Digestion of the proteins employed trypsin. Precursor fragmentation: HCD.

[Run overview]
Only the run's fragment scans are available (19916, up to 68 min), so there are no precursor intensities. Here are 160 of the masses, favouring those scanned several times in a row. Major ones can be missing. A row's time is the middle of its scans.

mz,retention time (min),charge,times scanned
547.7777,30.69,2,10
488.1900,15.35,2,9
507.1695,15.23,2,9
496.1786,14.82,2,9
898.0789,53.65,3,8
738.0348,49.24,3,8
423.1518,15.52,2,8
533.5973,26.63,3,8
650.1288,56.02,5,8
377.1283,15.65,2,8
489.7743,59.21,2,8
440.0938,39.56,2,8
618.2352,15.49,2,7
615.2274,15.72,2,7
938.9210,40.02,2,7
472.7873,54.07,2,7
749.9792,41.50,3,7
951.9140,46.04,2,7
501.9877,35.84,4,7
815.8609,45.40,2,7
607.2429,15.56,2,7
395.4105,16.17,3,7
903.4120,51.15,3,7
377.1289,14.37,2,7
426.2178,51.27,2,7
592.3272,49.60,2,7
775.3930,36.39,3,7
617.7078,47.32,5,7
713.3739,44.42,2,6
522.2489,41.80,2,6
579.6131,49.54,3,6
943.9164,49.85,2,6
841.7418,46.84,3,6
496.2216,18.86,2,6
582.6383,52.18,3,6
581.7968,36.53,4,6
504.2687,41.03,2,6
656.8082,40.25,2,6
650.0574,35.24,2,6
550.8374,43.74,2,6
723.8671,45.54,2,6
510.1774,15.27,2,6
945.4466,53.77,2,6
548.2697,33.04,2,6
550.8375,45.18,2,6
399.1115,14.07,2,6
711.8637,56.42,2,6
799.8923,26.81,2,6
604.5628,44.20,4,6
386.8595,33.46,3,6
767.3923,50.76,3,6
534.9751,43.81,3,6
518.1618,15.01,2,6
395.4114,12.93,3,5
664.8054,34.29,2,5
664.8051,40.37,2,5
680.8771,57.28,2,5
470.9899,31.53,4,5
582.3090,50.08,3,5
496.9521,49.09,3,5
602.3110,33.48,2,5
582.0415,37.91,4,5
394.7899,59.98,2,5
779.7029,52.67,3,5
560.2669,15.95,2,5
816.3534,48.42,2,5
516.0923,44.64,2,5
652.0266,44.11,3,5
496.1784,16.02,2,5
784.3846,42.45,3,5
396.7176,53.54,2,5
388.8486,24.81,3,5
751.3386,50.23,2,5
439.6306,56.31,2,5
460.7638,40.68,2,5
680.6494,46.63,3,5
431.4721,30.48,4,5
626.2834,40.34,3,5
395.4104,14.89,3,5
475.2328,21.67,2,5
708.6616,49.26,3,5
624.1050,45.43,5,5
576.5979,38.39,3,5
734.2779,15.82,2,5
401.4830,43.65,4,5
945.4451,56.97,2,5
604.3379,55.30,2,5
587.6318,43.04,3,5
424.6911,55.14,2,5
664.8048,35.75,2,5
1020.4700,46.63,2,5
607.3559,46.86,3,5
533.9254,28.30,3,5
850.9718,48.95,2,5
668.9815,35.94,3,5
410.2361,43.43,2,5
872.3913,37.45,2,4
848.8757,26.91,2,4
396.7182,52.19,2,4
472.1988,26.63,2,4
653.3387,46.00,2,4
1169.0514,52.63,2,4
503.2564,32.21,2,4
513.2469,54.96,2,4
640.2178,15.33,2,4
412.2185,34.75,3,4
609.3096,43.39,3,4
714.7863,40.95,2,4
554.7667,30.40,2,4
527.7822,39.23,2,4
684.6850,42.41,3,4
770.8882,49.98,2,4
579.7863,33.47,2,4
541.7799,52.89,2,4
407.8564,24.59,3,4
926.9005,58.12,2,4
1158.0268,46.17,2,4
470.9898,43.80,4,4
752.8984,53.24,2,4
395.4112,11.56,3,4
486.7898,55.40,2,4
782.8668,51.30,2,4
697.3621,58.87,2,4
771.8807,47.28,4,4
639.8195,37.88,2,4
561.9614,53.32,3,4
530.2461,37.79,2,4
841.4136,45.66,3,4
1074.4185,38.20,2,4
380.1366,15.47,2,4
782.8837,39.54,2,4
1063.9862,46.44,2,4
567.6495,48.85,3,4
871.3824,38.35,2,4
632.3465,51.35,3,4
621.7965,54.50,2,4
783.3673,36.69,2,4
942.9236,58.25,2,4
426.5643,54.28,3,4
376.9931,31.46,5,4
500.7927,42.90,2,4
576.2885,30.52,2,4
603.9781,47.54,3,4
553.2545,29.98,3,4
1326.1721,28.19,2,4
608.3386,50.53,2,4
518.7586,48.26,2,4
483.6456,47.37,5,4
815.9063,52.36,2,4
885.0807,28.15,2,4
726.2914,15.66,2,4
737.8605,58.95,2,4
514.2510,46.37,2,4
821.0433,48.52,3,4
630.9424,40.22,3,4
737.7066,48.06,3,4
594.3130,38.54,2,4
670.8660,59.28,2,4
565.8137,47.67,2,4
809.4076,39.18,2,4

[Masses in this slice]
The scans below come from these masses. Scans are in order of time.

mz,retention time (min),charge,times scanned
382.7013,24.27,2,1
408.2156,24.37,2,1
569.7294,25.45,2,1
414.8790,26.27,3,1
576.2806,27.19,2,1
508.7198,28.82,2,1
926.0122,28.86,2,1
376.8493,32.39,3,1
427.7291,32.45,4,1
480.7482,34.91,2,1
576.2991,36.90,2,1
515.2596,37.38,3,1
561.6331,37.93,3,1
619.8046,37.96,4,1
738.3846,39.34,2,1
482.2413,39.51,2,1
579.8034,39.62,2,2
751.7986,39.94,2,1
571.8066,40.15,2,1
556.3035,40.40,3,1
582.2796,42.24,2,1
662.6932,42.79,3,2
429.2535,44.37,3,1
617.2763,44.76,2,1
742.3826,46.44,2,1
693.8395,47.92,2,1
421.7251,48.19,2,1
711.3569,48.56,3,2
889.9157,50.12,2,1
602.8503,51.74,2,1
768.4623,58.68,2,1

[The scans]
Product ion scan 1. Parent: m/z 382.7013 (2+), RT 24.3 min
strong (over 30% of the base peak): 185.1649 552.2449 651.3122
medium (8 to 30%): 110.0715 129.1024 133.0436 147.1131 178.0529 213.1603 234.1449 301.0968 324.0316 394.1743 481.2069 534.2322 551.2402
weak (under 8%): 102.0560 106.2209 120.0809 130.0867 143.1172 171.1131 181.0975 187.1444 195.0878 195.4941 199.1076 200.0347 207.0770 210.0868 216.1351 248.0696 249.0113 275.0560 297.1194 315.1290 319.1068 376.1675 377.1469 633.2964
Possible sequences: {"IVASC[+57.0215]SK": "99%"}
Assignments:
147.1131: y1
234.1449: y2
394.1743: y3
481.2069: y4
552.2449: y5
651.3122: y6
213.1603: b2
129.1024: y1-18
130.0867: y1-17
216.1351: y2-18
376.1675: y3-18
377.1469: y3-17
534.2322: y5-18
633.2964: y6-18
185.1649: a2
143.1172: int VA-28
171.1131: int VA
248.0696: int SC[+57.0215]
301.0968: int ASC[+57.0215]-18
319.1068: int ASC[+57.0215]
133.0436: imm(C(cam))

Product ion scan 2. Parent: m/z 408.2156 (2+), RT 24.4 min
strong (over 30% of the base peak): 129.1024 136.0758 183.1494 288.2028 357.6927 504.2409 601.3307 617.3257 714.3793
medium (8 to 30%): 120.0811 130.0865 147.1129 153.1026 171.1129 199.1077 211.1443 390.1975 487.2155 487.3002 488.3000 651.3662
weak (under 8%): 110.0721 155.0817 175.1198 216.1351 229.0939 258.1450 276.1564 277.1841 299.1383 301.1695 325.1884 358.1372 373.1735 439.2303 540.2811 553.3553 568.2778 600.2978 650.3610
Possible sequences: {"TPINNEK": "99%"}
Assignments:
147.1129: y1
276.1564: y2
390.1975: y3
504.2409: y4
617.3257: y5
714.3793: y6
357.6927: y6(2+)
199.1077: b2
540.2811: b5
129.1024: y1-18
130.0865: y1-17
258.1450: y2-18
373.1735: y3-17
487.2155: y4-17
600.2978: y5-17
171.1129: a2
183.1494: int PI-28
211.1443: int PI
229.0939: int NN
325.1884: int PIN
358.1372: int NNE
439.2303: int PINN

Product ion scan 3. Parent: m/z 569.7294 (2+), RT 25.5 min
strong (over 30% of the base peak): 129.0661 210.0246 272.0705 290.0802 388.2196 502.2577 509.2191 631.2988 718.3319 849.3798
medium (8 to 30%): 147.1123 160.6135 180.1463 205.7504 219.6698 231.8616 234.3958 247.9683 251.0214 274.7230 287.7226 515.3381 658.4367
Possible sequences: {"EC[+57.0215]MSENPSGK": "99%"}
Assignments:
147.1123: y1
388.2196: y4
502.2577: y5
631.2988: y6
718.3319: y7
849.3798: y8
290.0802: b2
272.0705: b2-18

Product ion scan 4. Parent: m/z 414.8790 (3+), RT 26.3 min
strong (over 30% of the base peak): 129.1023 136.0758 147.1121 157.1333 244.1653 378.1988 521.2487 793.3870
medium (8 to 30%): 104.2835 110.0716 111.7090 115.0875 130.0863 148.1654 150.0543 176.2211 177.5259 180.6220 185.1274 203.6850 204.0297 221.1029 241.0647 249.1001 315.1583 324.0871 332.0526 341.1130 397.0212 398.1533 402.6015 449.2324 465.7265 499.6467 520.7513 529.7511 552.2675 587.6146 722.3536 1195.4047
Possible sequences: {"ALQHAC[+57.0215]IASGSK": "99%"}
Assignments:
147.1121: y1
378.1988: y4
449.2324: y5
722.3536: y7
793.3870: y8
465.7265: y9(2+)
529.7511: y10(2+)
185.1274: b2
129.1023: y1-18
130.0863: y1-17
520.7513: y10-18(2+)
521.2487: y10-17(2+)
157.1333: a2
110.0716: imm(H)

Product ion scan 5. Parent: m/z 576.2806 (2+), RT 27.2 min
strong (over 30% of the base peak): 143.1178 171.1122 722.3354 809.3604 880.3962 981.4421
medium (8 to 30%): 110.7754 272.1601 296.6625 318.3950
Possible sequences: {"GITASSTTEER": "90%"}
Assignments:
722.3354: y6
809.3604: y7
880.3962: y8
981.4421: y9
171.1122: b2
272.1601: b3
143.1178: a2

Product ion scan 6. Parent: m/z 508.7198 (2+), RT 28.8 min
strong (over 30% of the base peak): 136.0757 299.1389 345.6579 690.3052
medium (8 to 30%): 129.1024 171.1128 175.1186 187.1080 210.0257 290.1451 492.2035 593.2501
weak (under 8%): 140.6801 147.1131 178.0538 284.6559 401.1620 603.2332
Possible sequences: {"YYPTSDDR": "99%"}
Assignments:
175.1186: y1
290.1451: y2
492.2035: y4
593.2501: y5
690.3052: y6
345.6579: y6(2+)
299.1389: a2
136.0757: imm(Y)

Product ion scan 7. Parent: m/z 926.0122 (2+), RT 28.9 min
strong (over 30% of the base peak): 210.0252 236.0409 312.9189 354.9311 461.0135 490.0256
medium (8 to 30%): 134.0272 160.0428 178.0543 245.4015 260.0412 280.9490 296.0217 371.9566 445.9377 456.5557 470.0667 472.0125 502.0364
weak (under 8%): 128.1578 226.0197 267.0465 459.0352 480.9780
Possible sequences: no peptide assigned

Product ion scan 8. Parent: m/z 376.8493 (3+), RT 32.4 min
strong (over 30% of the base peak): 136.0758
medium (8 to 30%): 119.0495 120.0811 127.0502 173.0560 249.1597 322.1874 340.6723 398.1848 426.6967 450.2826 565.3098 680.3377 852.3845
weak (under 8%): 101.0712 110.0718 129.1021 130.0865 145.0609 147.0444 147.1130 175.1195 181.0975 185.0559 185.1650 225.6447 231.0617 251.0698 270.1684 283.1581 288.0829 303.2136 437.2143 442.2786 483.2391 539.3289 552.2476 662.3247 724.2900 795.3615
Possible sequences: {"YIGDDDFRK": "99%"}
Assignments:
147.1130: y1
303.2136: y2
450.2826: y3
225.6447: y3(2+)
565.3098: y4
283.1581: y4(2+)
680.3377: y5
340.6723: y5(2+)
795.3615: y6
398.1848: y6(2+)
852.3845: y7
426.6967: y7(2+)
483.2391: y8(2+)
129.1021: y1-18
130.0865: y1-17
662.3247: y5-18
249.1597: a2
145.0609: int GD-28
173.0560: int GD
231.0617: int DD
288.0829: int GDD
120.0811: imm(F)
136.0758: imm(Y)

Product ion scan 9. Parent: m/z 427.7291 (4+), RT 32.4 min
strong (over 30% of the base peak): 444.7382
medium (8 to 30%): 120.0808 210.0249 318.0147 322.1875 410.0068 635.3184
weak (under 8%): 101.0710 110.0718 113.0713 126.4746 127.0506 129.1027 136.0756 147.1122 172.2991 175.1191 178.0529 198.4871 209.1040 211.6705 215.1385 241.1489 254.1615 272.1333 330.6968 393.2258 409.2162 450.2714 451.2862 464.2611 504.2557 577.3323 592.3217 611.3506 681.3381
Possible sequences: {"LAHAAQLDPRPEYAR": "99%"}
Assignments:
175.1191: y1
409.2162: y3
635.3184: y5
444.7382: y7(2+)
322.1875: b3
393.2258: b4
464.2611: b5
592.3217: b6
209.1040: int AH
254.1615: int PR
101.0710: imm(Q)
110.0718: imm(H)
136.0756: imm(Y)

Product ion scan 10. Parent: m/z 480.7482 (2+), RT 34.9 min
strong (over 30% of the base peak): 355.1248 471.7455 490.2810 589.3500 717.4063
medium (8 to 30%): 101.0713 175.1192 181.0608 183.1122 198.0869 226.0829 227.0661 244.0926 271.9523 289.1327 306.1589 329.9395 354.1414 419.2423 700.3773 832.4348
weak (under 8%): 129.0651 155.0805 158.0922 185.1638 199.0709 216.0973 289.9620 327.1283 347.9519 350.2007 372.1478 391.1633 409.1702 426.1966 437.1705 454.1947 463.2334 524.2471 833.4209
Possible sequences: {"QDQVAIMR": "99%"}
Assignments:
175.1192: y1
306.1589: y2
419.2423: y3
490.2810: y4
589.3500: y5
717.4063: y6
832.4348: y7
244.0926: b2
372.1478: b3
158.0922: y1-17
289.1327: y2-17
700.3773: y6-17
226.0829: b2-18
227.0661: b2-17
354.1414: b3-18
355.1248: b3-17
454.1947: b4-17
524.2471: b5-18
101.0713: a1
216.0973: a2
471.7455: precursor-18(2+)

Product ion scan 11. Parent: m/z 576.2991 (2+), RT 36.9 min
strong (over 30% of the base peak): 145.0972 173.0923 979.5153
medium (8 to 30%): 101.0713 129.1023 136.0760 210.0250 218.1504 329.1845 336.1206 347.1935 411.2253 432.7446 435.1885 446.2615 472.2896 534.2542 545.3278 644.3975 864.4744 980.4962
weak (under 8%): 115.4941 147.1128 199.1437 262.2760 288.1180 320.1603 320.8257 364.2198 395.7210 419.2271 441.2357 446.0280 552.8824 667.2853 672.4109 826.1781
Possible sequences: {"TADGYVVVEAK": "99%"}
Assignments:
147.1128: y1
218.1504: y2
347.1935: y3
446.2615: y4
545.3278: y5
644.3975: y6
864.4744: y8
432.7446: y8(2+)
979.5153: y9
173.0923: b2
288.1180: b3
129.1023: y1-18
329.1845: y3-18
395.7210: y7-17(2+)
145.0972: a2
199.1437: int VV
320.1603: int GYV
336.1206: int DGY
419.2271: int GYVV
435.1885: int DGYV
136.0760: imm(Y)

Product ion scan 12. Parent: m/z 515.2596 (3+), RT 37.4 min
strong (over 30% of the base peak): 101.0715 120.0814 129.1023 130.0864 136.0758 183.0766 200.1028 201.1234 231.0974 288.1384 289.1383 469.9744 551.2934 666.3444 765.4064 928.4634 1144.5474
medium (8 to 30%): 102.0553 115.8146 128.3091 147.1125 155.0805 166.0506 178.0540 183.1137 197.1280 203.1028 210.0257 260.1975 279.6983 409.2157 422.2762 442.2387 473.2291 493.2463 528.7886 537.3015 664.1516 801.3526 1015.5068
Possible sequences: {"AQVTESYVEDFKK": "99%"}
Assignments:
147.1125: y1
422.2762: y3
537.3015: y4
666.3444: y5
765.4064: y6
1015.5068: y8
1144.5474: y9
200.1028: b2
129.1023: y1-18
130.0864: y1-17
183.0766: b2-17
183.1137: int VT-18
201.1234: int VT
203.1028: int TE-28
231.0974: int TE
101.0715: imm(Q)
102.0553: imm(E)
120.0814: imm(F)
136.0758: imm(Y)

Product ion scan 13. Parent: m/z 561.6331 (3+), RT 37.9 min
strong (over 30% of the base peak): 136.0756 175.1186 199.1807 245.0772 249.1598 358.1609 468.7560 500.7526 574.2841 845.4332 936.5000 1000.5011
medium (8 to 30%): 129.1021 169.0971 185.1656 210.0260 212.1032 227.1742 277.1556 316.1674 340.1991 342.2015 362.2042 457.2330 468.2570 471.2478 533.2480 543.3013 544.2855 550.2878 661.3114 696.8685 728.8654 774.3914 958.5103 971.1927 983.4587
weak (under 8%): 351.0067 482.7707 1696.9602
Possible sequences: {"LIDELVPNKQPNM[+15.9949]R": "99%"}
Assignments:
175.1186: y1
533.2480: y4
661.3114: y5
1000.5011: y8
500.7526: y8(2+)
550.2878: y9(2+)
728.8654: y12(2+)
227.1742: b2
342.2015: b3
471.2478: b4
936.5000: y8-64
983.4587: y8-17
468.7560: y8-64(2+)
696.8685: y12-64(2+)
199.1807: a2
340.1991: int PNK
358.1609: int IDE
468.2570: int PNKQ

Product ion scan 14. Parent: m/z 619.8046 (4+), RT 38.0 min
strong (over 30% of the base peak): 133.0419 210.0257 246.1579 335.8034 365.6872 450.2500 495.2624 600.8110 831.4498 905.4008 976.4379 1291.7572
Possible sequences: {"IHALRPDDAPNTAQAC[+57.0215]LEQEAR": "50%", "LHALRPDDAPNTAQAC[+57.0215]LEQEAR": "5%", "another sequence or form": "45%"}
The I/L forms fit the peaks equally well.
Assignments, assuming the first:
246.1579: y2
905.4008: y7
976.4379: y8
495.2624: b9(2+)
600.8110: b11(2+)
133.0419: imm(C(cam))

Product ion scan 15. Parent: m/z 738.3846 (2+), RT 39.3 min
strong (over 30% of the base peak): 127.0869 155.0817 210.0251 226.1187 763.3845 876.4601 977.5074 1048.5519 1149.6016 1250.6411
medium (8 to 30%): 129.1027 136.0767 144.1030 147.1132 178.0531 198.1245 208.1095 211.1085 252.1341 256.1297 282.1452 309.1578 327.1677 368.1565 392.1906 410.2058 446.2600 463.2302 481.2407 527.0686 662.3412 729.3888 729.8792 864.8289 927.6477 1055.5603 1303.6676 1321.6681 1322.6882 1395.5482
Possible sequences: {"GPATTATLTSEDALK": "99%"}
Assignments:
147.1132: y1
446.2600: y4
662.3412: y6
763.3845: y7
876.4601: y8
977.5074: y9
1048.5519: y10
1149.6016: y11
1250.6411: y12
1321.6681: y13
155.0817: b2
226.1187: b3
327.1677: b4
129.1027: y1-18
1303.6676: y13-18
208.1095: b3-18
309.1578: b4-18
410.2058: b5-18
481.2407: b6-18
127.0869: a2
198.1245: a3
729.3888: precursor-18(2+)
729.8792: precursor-17(2+)

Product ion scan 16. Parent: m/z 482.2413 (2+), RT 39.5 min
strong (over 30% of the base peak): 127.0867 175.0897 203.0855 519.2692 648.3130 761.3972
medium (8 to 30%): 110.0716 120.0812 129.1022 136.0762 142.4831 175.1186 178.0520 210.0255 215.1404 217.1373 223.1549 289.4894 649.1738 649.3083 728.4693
Possible sequences: {"AMLEAC[+57.0215]LR": "99%"}
Assignments:
175.1186: y1
519.2692: y4
648.3130: y5
761.3972: y6
203.0855: b2
175.0897: a2

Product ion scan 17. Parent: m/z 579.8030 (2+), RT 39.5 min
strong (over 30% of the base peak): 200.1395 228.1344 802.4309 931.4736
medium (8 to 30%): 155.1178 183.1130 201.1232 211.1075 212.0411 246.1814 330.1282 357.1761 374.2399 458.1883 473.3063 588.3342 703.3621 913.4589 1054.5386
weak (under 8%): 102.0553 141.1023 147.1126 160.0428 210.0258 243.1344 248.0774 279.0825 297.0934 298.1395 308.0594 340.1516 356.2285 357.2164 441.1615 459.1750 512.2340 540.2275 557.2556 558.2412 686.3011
Possible sequences: {"NLEVDDVQVK": "99%"}
Assignments:
147.1126: y1
246.1814: y2
374.2399: y3
473.3063: y4
588.3342: y5
703.3621: y6
802.4309: y7
931.4736: y8
228.1344: b2
357.1761: b3
686.3011: b6
356.2285: y3-18
357.2164: y3-17
913.4589: y8-18
211.1075: b2-17
340.1516: b3-17
200.1395: a2
243.1344: int LE
330.1282: int VDD
458.1883: int DDVQ
459.1750: int EVDD
102.0553: imm(E)

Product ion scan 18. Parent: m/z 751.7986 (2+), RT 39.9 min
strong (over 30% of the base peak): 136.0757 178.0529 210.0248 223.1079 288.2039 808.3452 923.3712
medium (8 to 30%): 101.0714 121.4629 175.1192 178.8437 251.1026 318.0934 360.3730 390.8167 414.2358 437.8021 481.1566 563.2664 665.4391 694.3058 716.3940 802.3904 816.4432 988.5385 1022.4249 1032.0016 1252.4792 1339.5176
Possible sequences: {"YSDDVDNMC[+57.0215]DIR": "99%"}
Assignments:
175.1192: y1
288.2039: y2
563.2664: y4
694.3058: y5
808.3452: y6
923.3712: y7
1022.4249: y8
1252.4792: y10
1339.5176: y11
251.1026: b2
481.1566: b4
223.1079: a2
318.0934: int SDD
136.0757: imm(Y)

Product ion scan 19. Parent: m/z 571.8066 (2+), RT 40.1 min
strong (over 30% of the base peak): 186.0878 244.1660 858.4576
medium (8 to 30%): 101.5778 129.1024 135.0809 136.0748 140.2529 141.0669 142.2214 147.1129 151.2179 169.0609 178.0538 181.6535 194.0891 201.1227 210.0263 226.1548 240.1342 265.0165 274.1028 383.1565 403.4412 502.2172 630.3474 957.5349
Possible sequences: {"ANVDISEGIPK": "99%"}
Assignments:
147.1129: y1
244.1660: y2
630.3474: y6
858.4576: y8
957.5349: y9
186.0878: b2
129.1024: y1-18
226.1548: y2-18
169.0609: b2-17
383.1565: b4-17
201.1227: int IS
274.1028: int SEG

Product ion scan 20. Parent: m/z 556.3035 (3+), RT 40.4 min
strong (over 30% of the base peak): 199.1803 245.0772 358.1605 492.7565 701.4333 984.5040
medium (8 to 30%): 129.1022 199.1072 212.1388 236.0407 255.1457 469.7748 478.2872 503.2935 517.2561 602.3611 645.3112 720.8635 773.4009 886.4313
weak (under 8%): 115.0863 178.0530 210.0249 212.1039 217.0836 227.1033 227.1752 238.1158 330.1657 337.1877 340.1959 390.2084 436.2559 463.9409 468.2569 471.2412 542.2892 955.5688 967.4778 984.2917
Compared with scan 13, the neutral mass is about 15.99 Da lighter. Shared peaks include that scan's b2 and b4. Shifted by that mass, divided by the ion's charge: scan 13's y4 to 517.2561, y5 to 645.3112, y8 to 984.5040, y8(2+) to 492.7565, y9(2+) to 542.2892.
Possible sequences: {"LIDELVPNKQPNMR": "99%"}
Assignments:
517.2561: y4
645.3112: y5
773.4009: y6
984.5040: y8
492.7565: y8(2+)
542.2892: y9(2+)
720.8635: y12(2+)
227.1752: b2
471.2412: b4
967.4778: y8-17
503.2935: b9-17(2+)
199.1803: a2
212.1039: int PN
217.0836: int DE-28
245.0772: int DE
340.1959: int PNK
358.1605: int IDE
468.2569: int PNKQ

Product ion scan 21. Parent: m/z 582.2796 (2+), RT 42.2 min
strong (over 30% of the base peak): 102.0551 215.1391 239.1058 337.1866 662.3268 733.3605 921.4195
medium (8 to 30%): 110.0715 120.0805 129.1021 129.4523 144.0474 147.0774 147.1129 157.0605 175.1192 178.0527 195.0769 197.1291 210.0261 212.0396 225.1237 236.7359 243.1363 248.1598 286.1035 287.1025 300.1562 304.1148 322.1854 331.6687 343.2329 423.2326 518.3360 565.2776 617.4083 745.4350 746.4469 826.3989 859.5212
Possible sequences: {"ELGMAPGGEFR": "99%"}
Assignments:
175.1192: y1
322.1854: y2
565.2776: y5
662.3268: y6
331.6687: y6(2+)
733.3605: y7
921.4195: y9
243.1363: b2
300.1562: b3
225.1237: b2-18
102.0551: a1
215.1391: a2
120.0805: imm(F)

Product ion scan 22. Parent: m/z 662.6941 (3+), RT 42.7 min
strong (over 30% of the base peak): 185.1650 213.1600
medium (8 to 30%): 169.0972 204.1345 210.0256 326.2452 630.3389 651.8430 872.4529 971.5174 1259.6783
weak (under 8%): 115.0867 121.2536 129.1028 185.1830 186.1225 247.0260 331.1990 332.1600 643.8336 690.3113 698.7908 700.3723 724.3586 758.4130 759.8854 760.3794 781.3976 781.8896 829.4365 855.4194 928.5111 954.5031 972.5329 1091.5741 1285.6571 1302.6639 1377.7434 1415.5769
Possible sequences: {"LVLVDGSPAYVATHTTR[+0.9840]GK": "40%", "another sequence or form": "60%"}
Assignments:
204.1345: y2
700.3723: y6
872.4529: y8
971.5174: y9
1302.6639: y12
651.8430: y12(2+)
781.3976: y15(2+)
213.1600: b2
326.2452: b3
129.1028: y1-18
186.1225: y2-18
855.4194: y8-17
954.5031: y9-17
1285.6571: y12-17
185.1650: a2
169.0972: int PA
332.1600: int PAY

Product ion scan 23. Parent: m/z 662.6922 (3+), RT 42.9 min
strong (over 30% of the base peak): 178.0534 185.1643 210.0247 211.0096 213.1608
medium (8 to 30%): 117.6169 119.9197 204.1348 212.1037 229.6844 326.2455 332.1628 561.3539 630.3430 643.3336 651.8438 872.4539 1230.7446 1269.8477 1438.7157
Possible sequences: {"LVLVDGSPAYVATHTTRGK selected as M+1": "25%", "another sequence or form": "75%"}
Assignments:
204.1348: y2
213.1608: b2
326.2455: b3
185.1643: a2
332.1628: int PAY

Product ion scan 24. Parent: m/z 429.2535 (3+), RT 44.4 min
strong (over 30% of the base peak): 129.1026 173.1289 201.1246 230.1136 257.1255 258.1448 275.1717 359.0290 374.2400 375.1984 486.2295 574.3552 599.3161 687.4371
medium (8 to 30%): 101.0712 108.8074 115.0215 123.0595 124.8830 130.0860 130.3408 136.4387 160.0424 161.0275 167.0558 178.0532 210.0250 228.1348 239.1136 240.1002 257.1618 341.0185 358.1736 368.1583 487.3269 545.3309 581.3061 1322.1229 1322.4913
Possible sequences: {"TQQQLLSIVQK": "99%"}
Assignments:
275.1717: y2
374.2400: y3
487.3269: y4
574.3552: y5
687.4371: y6
230.1136: b2
358.1736: b3
486.2295: b4
599.3161: b5
129.1026: y1-18
130.0860: y1-17
257.1618: y2-18
258.1448: y2-17
581.3061: b5-18
173.1289: int LS-28
201.1246: int LS
228.1348: int VQ
257.1255: int QQ
101.0712: imm(Q)

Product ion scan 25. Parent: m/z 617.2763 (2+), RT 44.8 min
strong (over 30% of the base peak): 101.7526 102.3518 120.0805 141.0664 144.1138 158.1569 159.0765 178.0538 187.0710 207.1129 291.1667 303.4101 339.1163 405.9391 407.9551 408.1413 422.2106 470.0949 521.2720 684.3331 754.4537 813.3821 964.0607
Possible sequences: {"ADSFEYVMSGK": "99%"}
Assignments:
291.1667: y3
422.2106: y4
521.2720: y5
684.3331: y6
813.3821: y7
187.0710: b2
159.0765: a2
120.0805: imm(F)

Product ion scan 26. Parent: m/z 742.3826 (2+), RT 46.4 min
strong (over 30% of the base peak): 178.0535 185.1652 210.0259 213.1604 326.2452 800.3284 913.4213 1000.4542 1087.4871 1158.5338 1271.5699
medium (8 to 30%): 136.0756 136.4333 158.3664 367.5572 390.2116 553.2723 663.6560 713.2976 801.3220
Possible sequences: {"VLLASSLSC[+57.0215]YGASR": "99%"}
Assignments:
390.2116: y4
553.2723: y5
713.2976: y6
800.3284: y7
913.4213: y8
1000.4542: y9
1087.4871: y10
1158.5338: y11
213.1604: b2
326.2452: b3
185.1652: a2
136.0756: imm(Y)

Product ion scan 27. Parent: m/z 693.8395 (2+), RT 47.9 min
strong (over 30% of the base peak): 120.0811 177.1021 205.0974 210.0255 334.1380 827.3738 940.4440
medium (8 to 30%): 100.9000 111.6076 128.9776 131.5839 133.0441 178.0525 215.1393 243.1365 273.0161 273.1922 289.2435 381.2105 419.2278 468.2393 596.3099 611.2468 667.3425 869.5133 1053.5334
Possible sequences: {"GFELIC[+57.0215]AQSYAK": "99%"}
Assignments:
381.2105: y3
468.2393: y4
596.3099: y5
667.3425: y6
827.3738: y7
940.4440: y8
1053.5334: y9
205.0974: b2
334.1380: b3
177.1021: a2
120.0811: imm(F)

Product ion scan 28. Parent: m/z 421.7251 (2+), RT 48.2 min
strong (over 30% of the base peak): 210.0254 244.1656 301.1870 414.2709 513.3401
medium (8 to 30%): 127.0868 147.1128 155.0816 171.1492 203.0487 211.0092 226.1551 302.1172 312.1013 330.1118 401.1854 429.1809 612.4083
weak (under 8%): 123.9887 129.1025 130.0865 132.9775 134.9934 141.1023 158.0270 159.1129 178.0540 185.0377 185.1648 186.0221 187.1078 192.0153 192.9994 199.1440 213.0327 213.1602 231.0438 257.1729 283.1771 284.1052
Possible sequences: {"C[+39.9949]SVVLGPK": "75%", "another sequence or form": "25%"}
Assignments:
147.1128: y1
244.1656: y2
301.1870: y3
414.2709: y4
513.3401: y5
257.1729: y5(2+)
612.4083: y6
231.0438: b2
330.1118: b3
429.1809: b4
129.1025: y1-18
130.0865: y1-17
226.1551: y2-18
283.1771: y3-18
213.0327: b2-18
312.1013: b3-18
203.0487: a2
302.1172: a3
401.1854: a4
127.0868: int GP-28
155.0816: int GP
159.1129: int SV-28
171.1492: int VV-28
185.1648: int VL-28
187.1078: int SV
199.1440: int VV
213.1602: int VL

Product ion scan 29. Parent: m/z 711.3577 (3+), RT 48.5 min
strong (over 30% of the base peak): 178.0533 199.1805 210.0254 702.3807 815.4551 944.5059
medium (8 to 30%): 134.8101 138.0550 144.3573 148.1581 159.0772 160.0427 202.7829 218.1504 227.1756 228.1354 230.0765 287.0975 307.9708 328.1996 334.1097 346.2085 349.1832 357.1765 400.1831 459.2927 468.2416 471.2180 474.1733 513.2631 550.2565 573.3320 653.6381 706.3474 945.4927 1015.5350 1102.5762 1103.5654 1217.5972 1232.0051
Possible sequences: {"IINDGLAAM[+15.9949]DSAELENLQAK": "99%"}
Assignments:
218.1504: y2
346.2085: y3
459.2927: y4
573.3320: y5
702.3807: y6
815.4551: y7
944.5059: y8
1015.5350: y9
1102.5762: y10
1217.5972: y11
227.1756: b2
513.2631: b5
328.1996: y3-18
199.1805: a2
159.0772: int SA
228.1354: int IN
230.0765: int ND
287.0975: int NDG
334.1097: int AM[+15.9949]D
357.1765: int LEN
400.1831: int INDG

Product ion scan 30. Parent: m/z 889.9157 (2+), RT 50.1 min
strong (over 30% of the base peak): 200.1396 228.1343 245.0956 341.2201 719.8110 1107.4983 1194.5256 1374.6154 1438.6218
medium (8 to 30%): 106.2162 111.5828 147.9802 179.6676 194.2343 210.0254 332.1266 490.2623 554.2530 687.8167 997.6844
Possible sequences: {"NLLPM[+15.9949]SPEEFDEVSR": "90%"}
Assignments:
490.2623: y4
1107.4983: y9
554.2530: y9(2+)
1194.5256: y10
1438.6218: y12
719.8110: y12(2+)
228.1343: b2
341.2201: b3
1374.6154: y12-64
687.8167: y12-64(2+)
200.1396: a2
245.0956: int PM[+15.9949]
332.1266: int PM[+15.9949]S

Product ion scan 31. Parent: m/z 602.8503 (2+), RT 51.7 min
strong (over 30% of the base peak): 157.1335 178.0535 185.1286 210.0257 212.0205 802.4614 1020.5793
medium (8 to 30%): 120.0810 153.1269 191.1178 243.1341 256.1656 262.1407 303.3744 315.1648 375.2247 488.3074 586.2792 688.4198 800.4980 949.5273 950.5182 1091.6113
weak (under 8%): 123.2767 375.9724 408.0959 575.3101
Possible sequences: {"LAAFNSIILDK": "99%"}
Assignments:
262.1407: y2
375.2247: y3
488.3074: y4
688.4198: y6
802.4614: y7
949.5273: y8
1020.5793: y9
1091.6113: y10
185.1286: b2
256.1656: b3
157.1335: a2
315.1648: int NSI
120.0810: imm(F)

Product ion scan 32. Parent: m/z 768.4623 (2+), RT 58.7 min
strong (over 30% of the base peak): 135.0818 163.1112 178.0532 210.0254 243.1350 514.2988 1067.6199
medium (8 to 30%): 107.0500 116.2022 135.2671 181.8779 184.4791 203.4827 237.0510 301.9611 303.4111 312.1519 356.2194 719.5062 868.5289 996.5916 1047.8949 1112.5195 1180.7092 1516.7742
Possible sequences: {"LELIAQQLLPEIR": "99%"}
Assignments:
514.2988: y4
868.5289: y7
996.5916: y8
1067.6199: y9
1180.7092: y10
243.1350: b2
356.2194: b3

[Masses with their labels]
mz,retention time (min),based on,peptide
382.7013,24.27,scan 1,IVASC[+57.0215]SK
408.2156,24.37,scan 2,TPINNEK
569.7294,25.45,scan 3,EC[+57.0215]MSENPSGK
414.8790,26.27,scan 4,ALQHAC[+57.0215]IASGSK
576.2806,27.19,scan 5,GITASSTTEER
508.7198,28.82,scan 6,YYPTSDDR
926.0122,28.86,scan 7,unknown
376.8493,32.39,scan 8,YIGDDDFRK
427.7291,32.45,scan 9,LAHAAQLDPRPEYAR
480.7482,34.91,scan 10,QDQVAIMR
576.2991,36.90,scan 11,TADGYVVVEAK
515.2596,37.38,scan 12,AQVTESYVEDFKK
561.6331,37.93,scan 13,LIDELVPNKQPNM[+15.9949]R
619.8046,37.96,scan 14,IHALRPDDAPNTAQAC[+57.0215]LEQEAR (uncertain)
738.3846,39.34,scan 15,GPATTATLTSEDALK
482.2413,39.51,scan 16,AMLEAC[+57.0215]LR
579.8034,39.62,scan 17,NLEVDDVQVK
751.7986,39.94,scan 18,YSDDVDNMC[+57.0215]DIR
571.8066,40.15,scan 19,ANVDISEGIPK
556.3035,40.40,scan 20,LIDELVPNKQPNMR
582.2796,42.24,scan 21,ELGMAPGGEFR
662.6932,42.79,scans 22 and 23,LVLVDGSPAYVATHTTR[+0.9840]GK (only a guess)
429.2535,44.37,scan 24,TQQQLLSIVQK
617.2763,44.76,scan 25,ADSFEYVMSGK
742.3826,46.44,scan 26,VLLASSLSC[+57.0215]YGASR
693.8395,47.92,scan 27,GFELIC[+57.0215]AQSYAK
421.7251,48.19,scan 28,C[+39.9949]SVVLGPK (uncertain)
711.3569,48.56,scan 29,IINDGLAAM[+15.9949]DSAELENLQAK
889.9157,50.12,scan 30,NLLPM[+15.9949]SPEEFDEVSR
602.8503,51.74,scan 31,LAAFNSIILDK
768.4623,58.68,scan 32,LELIAQQLLPEIR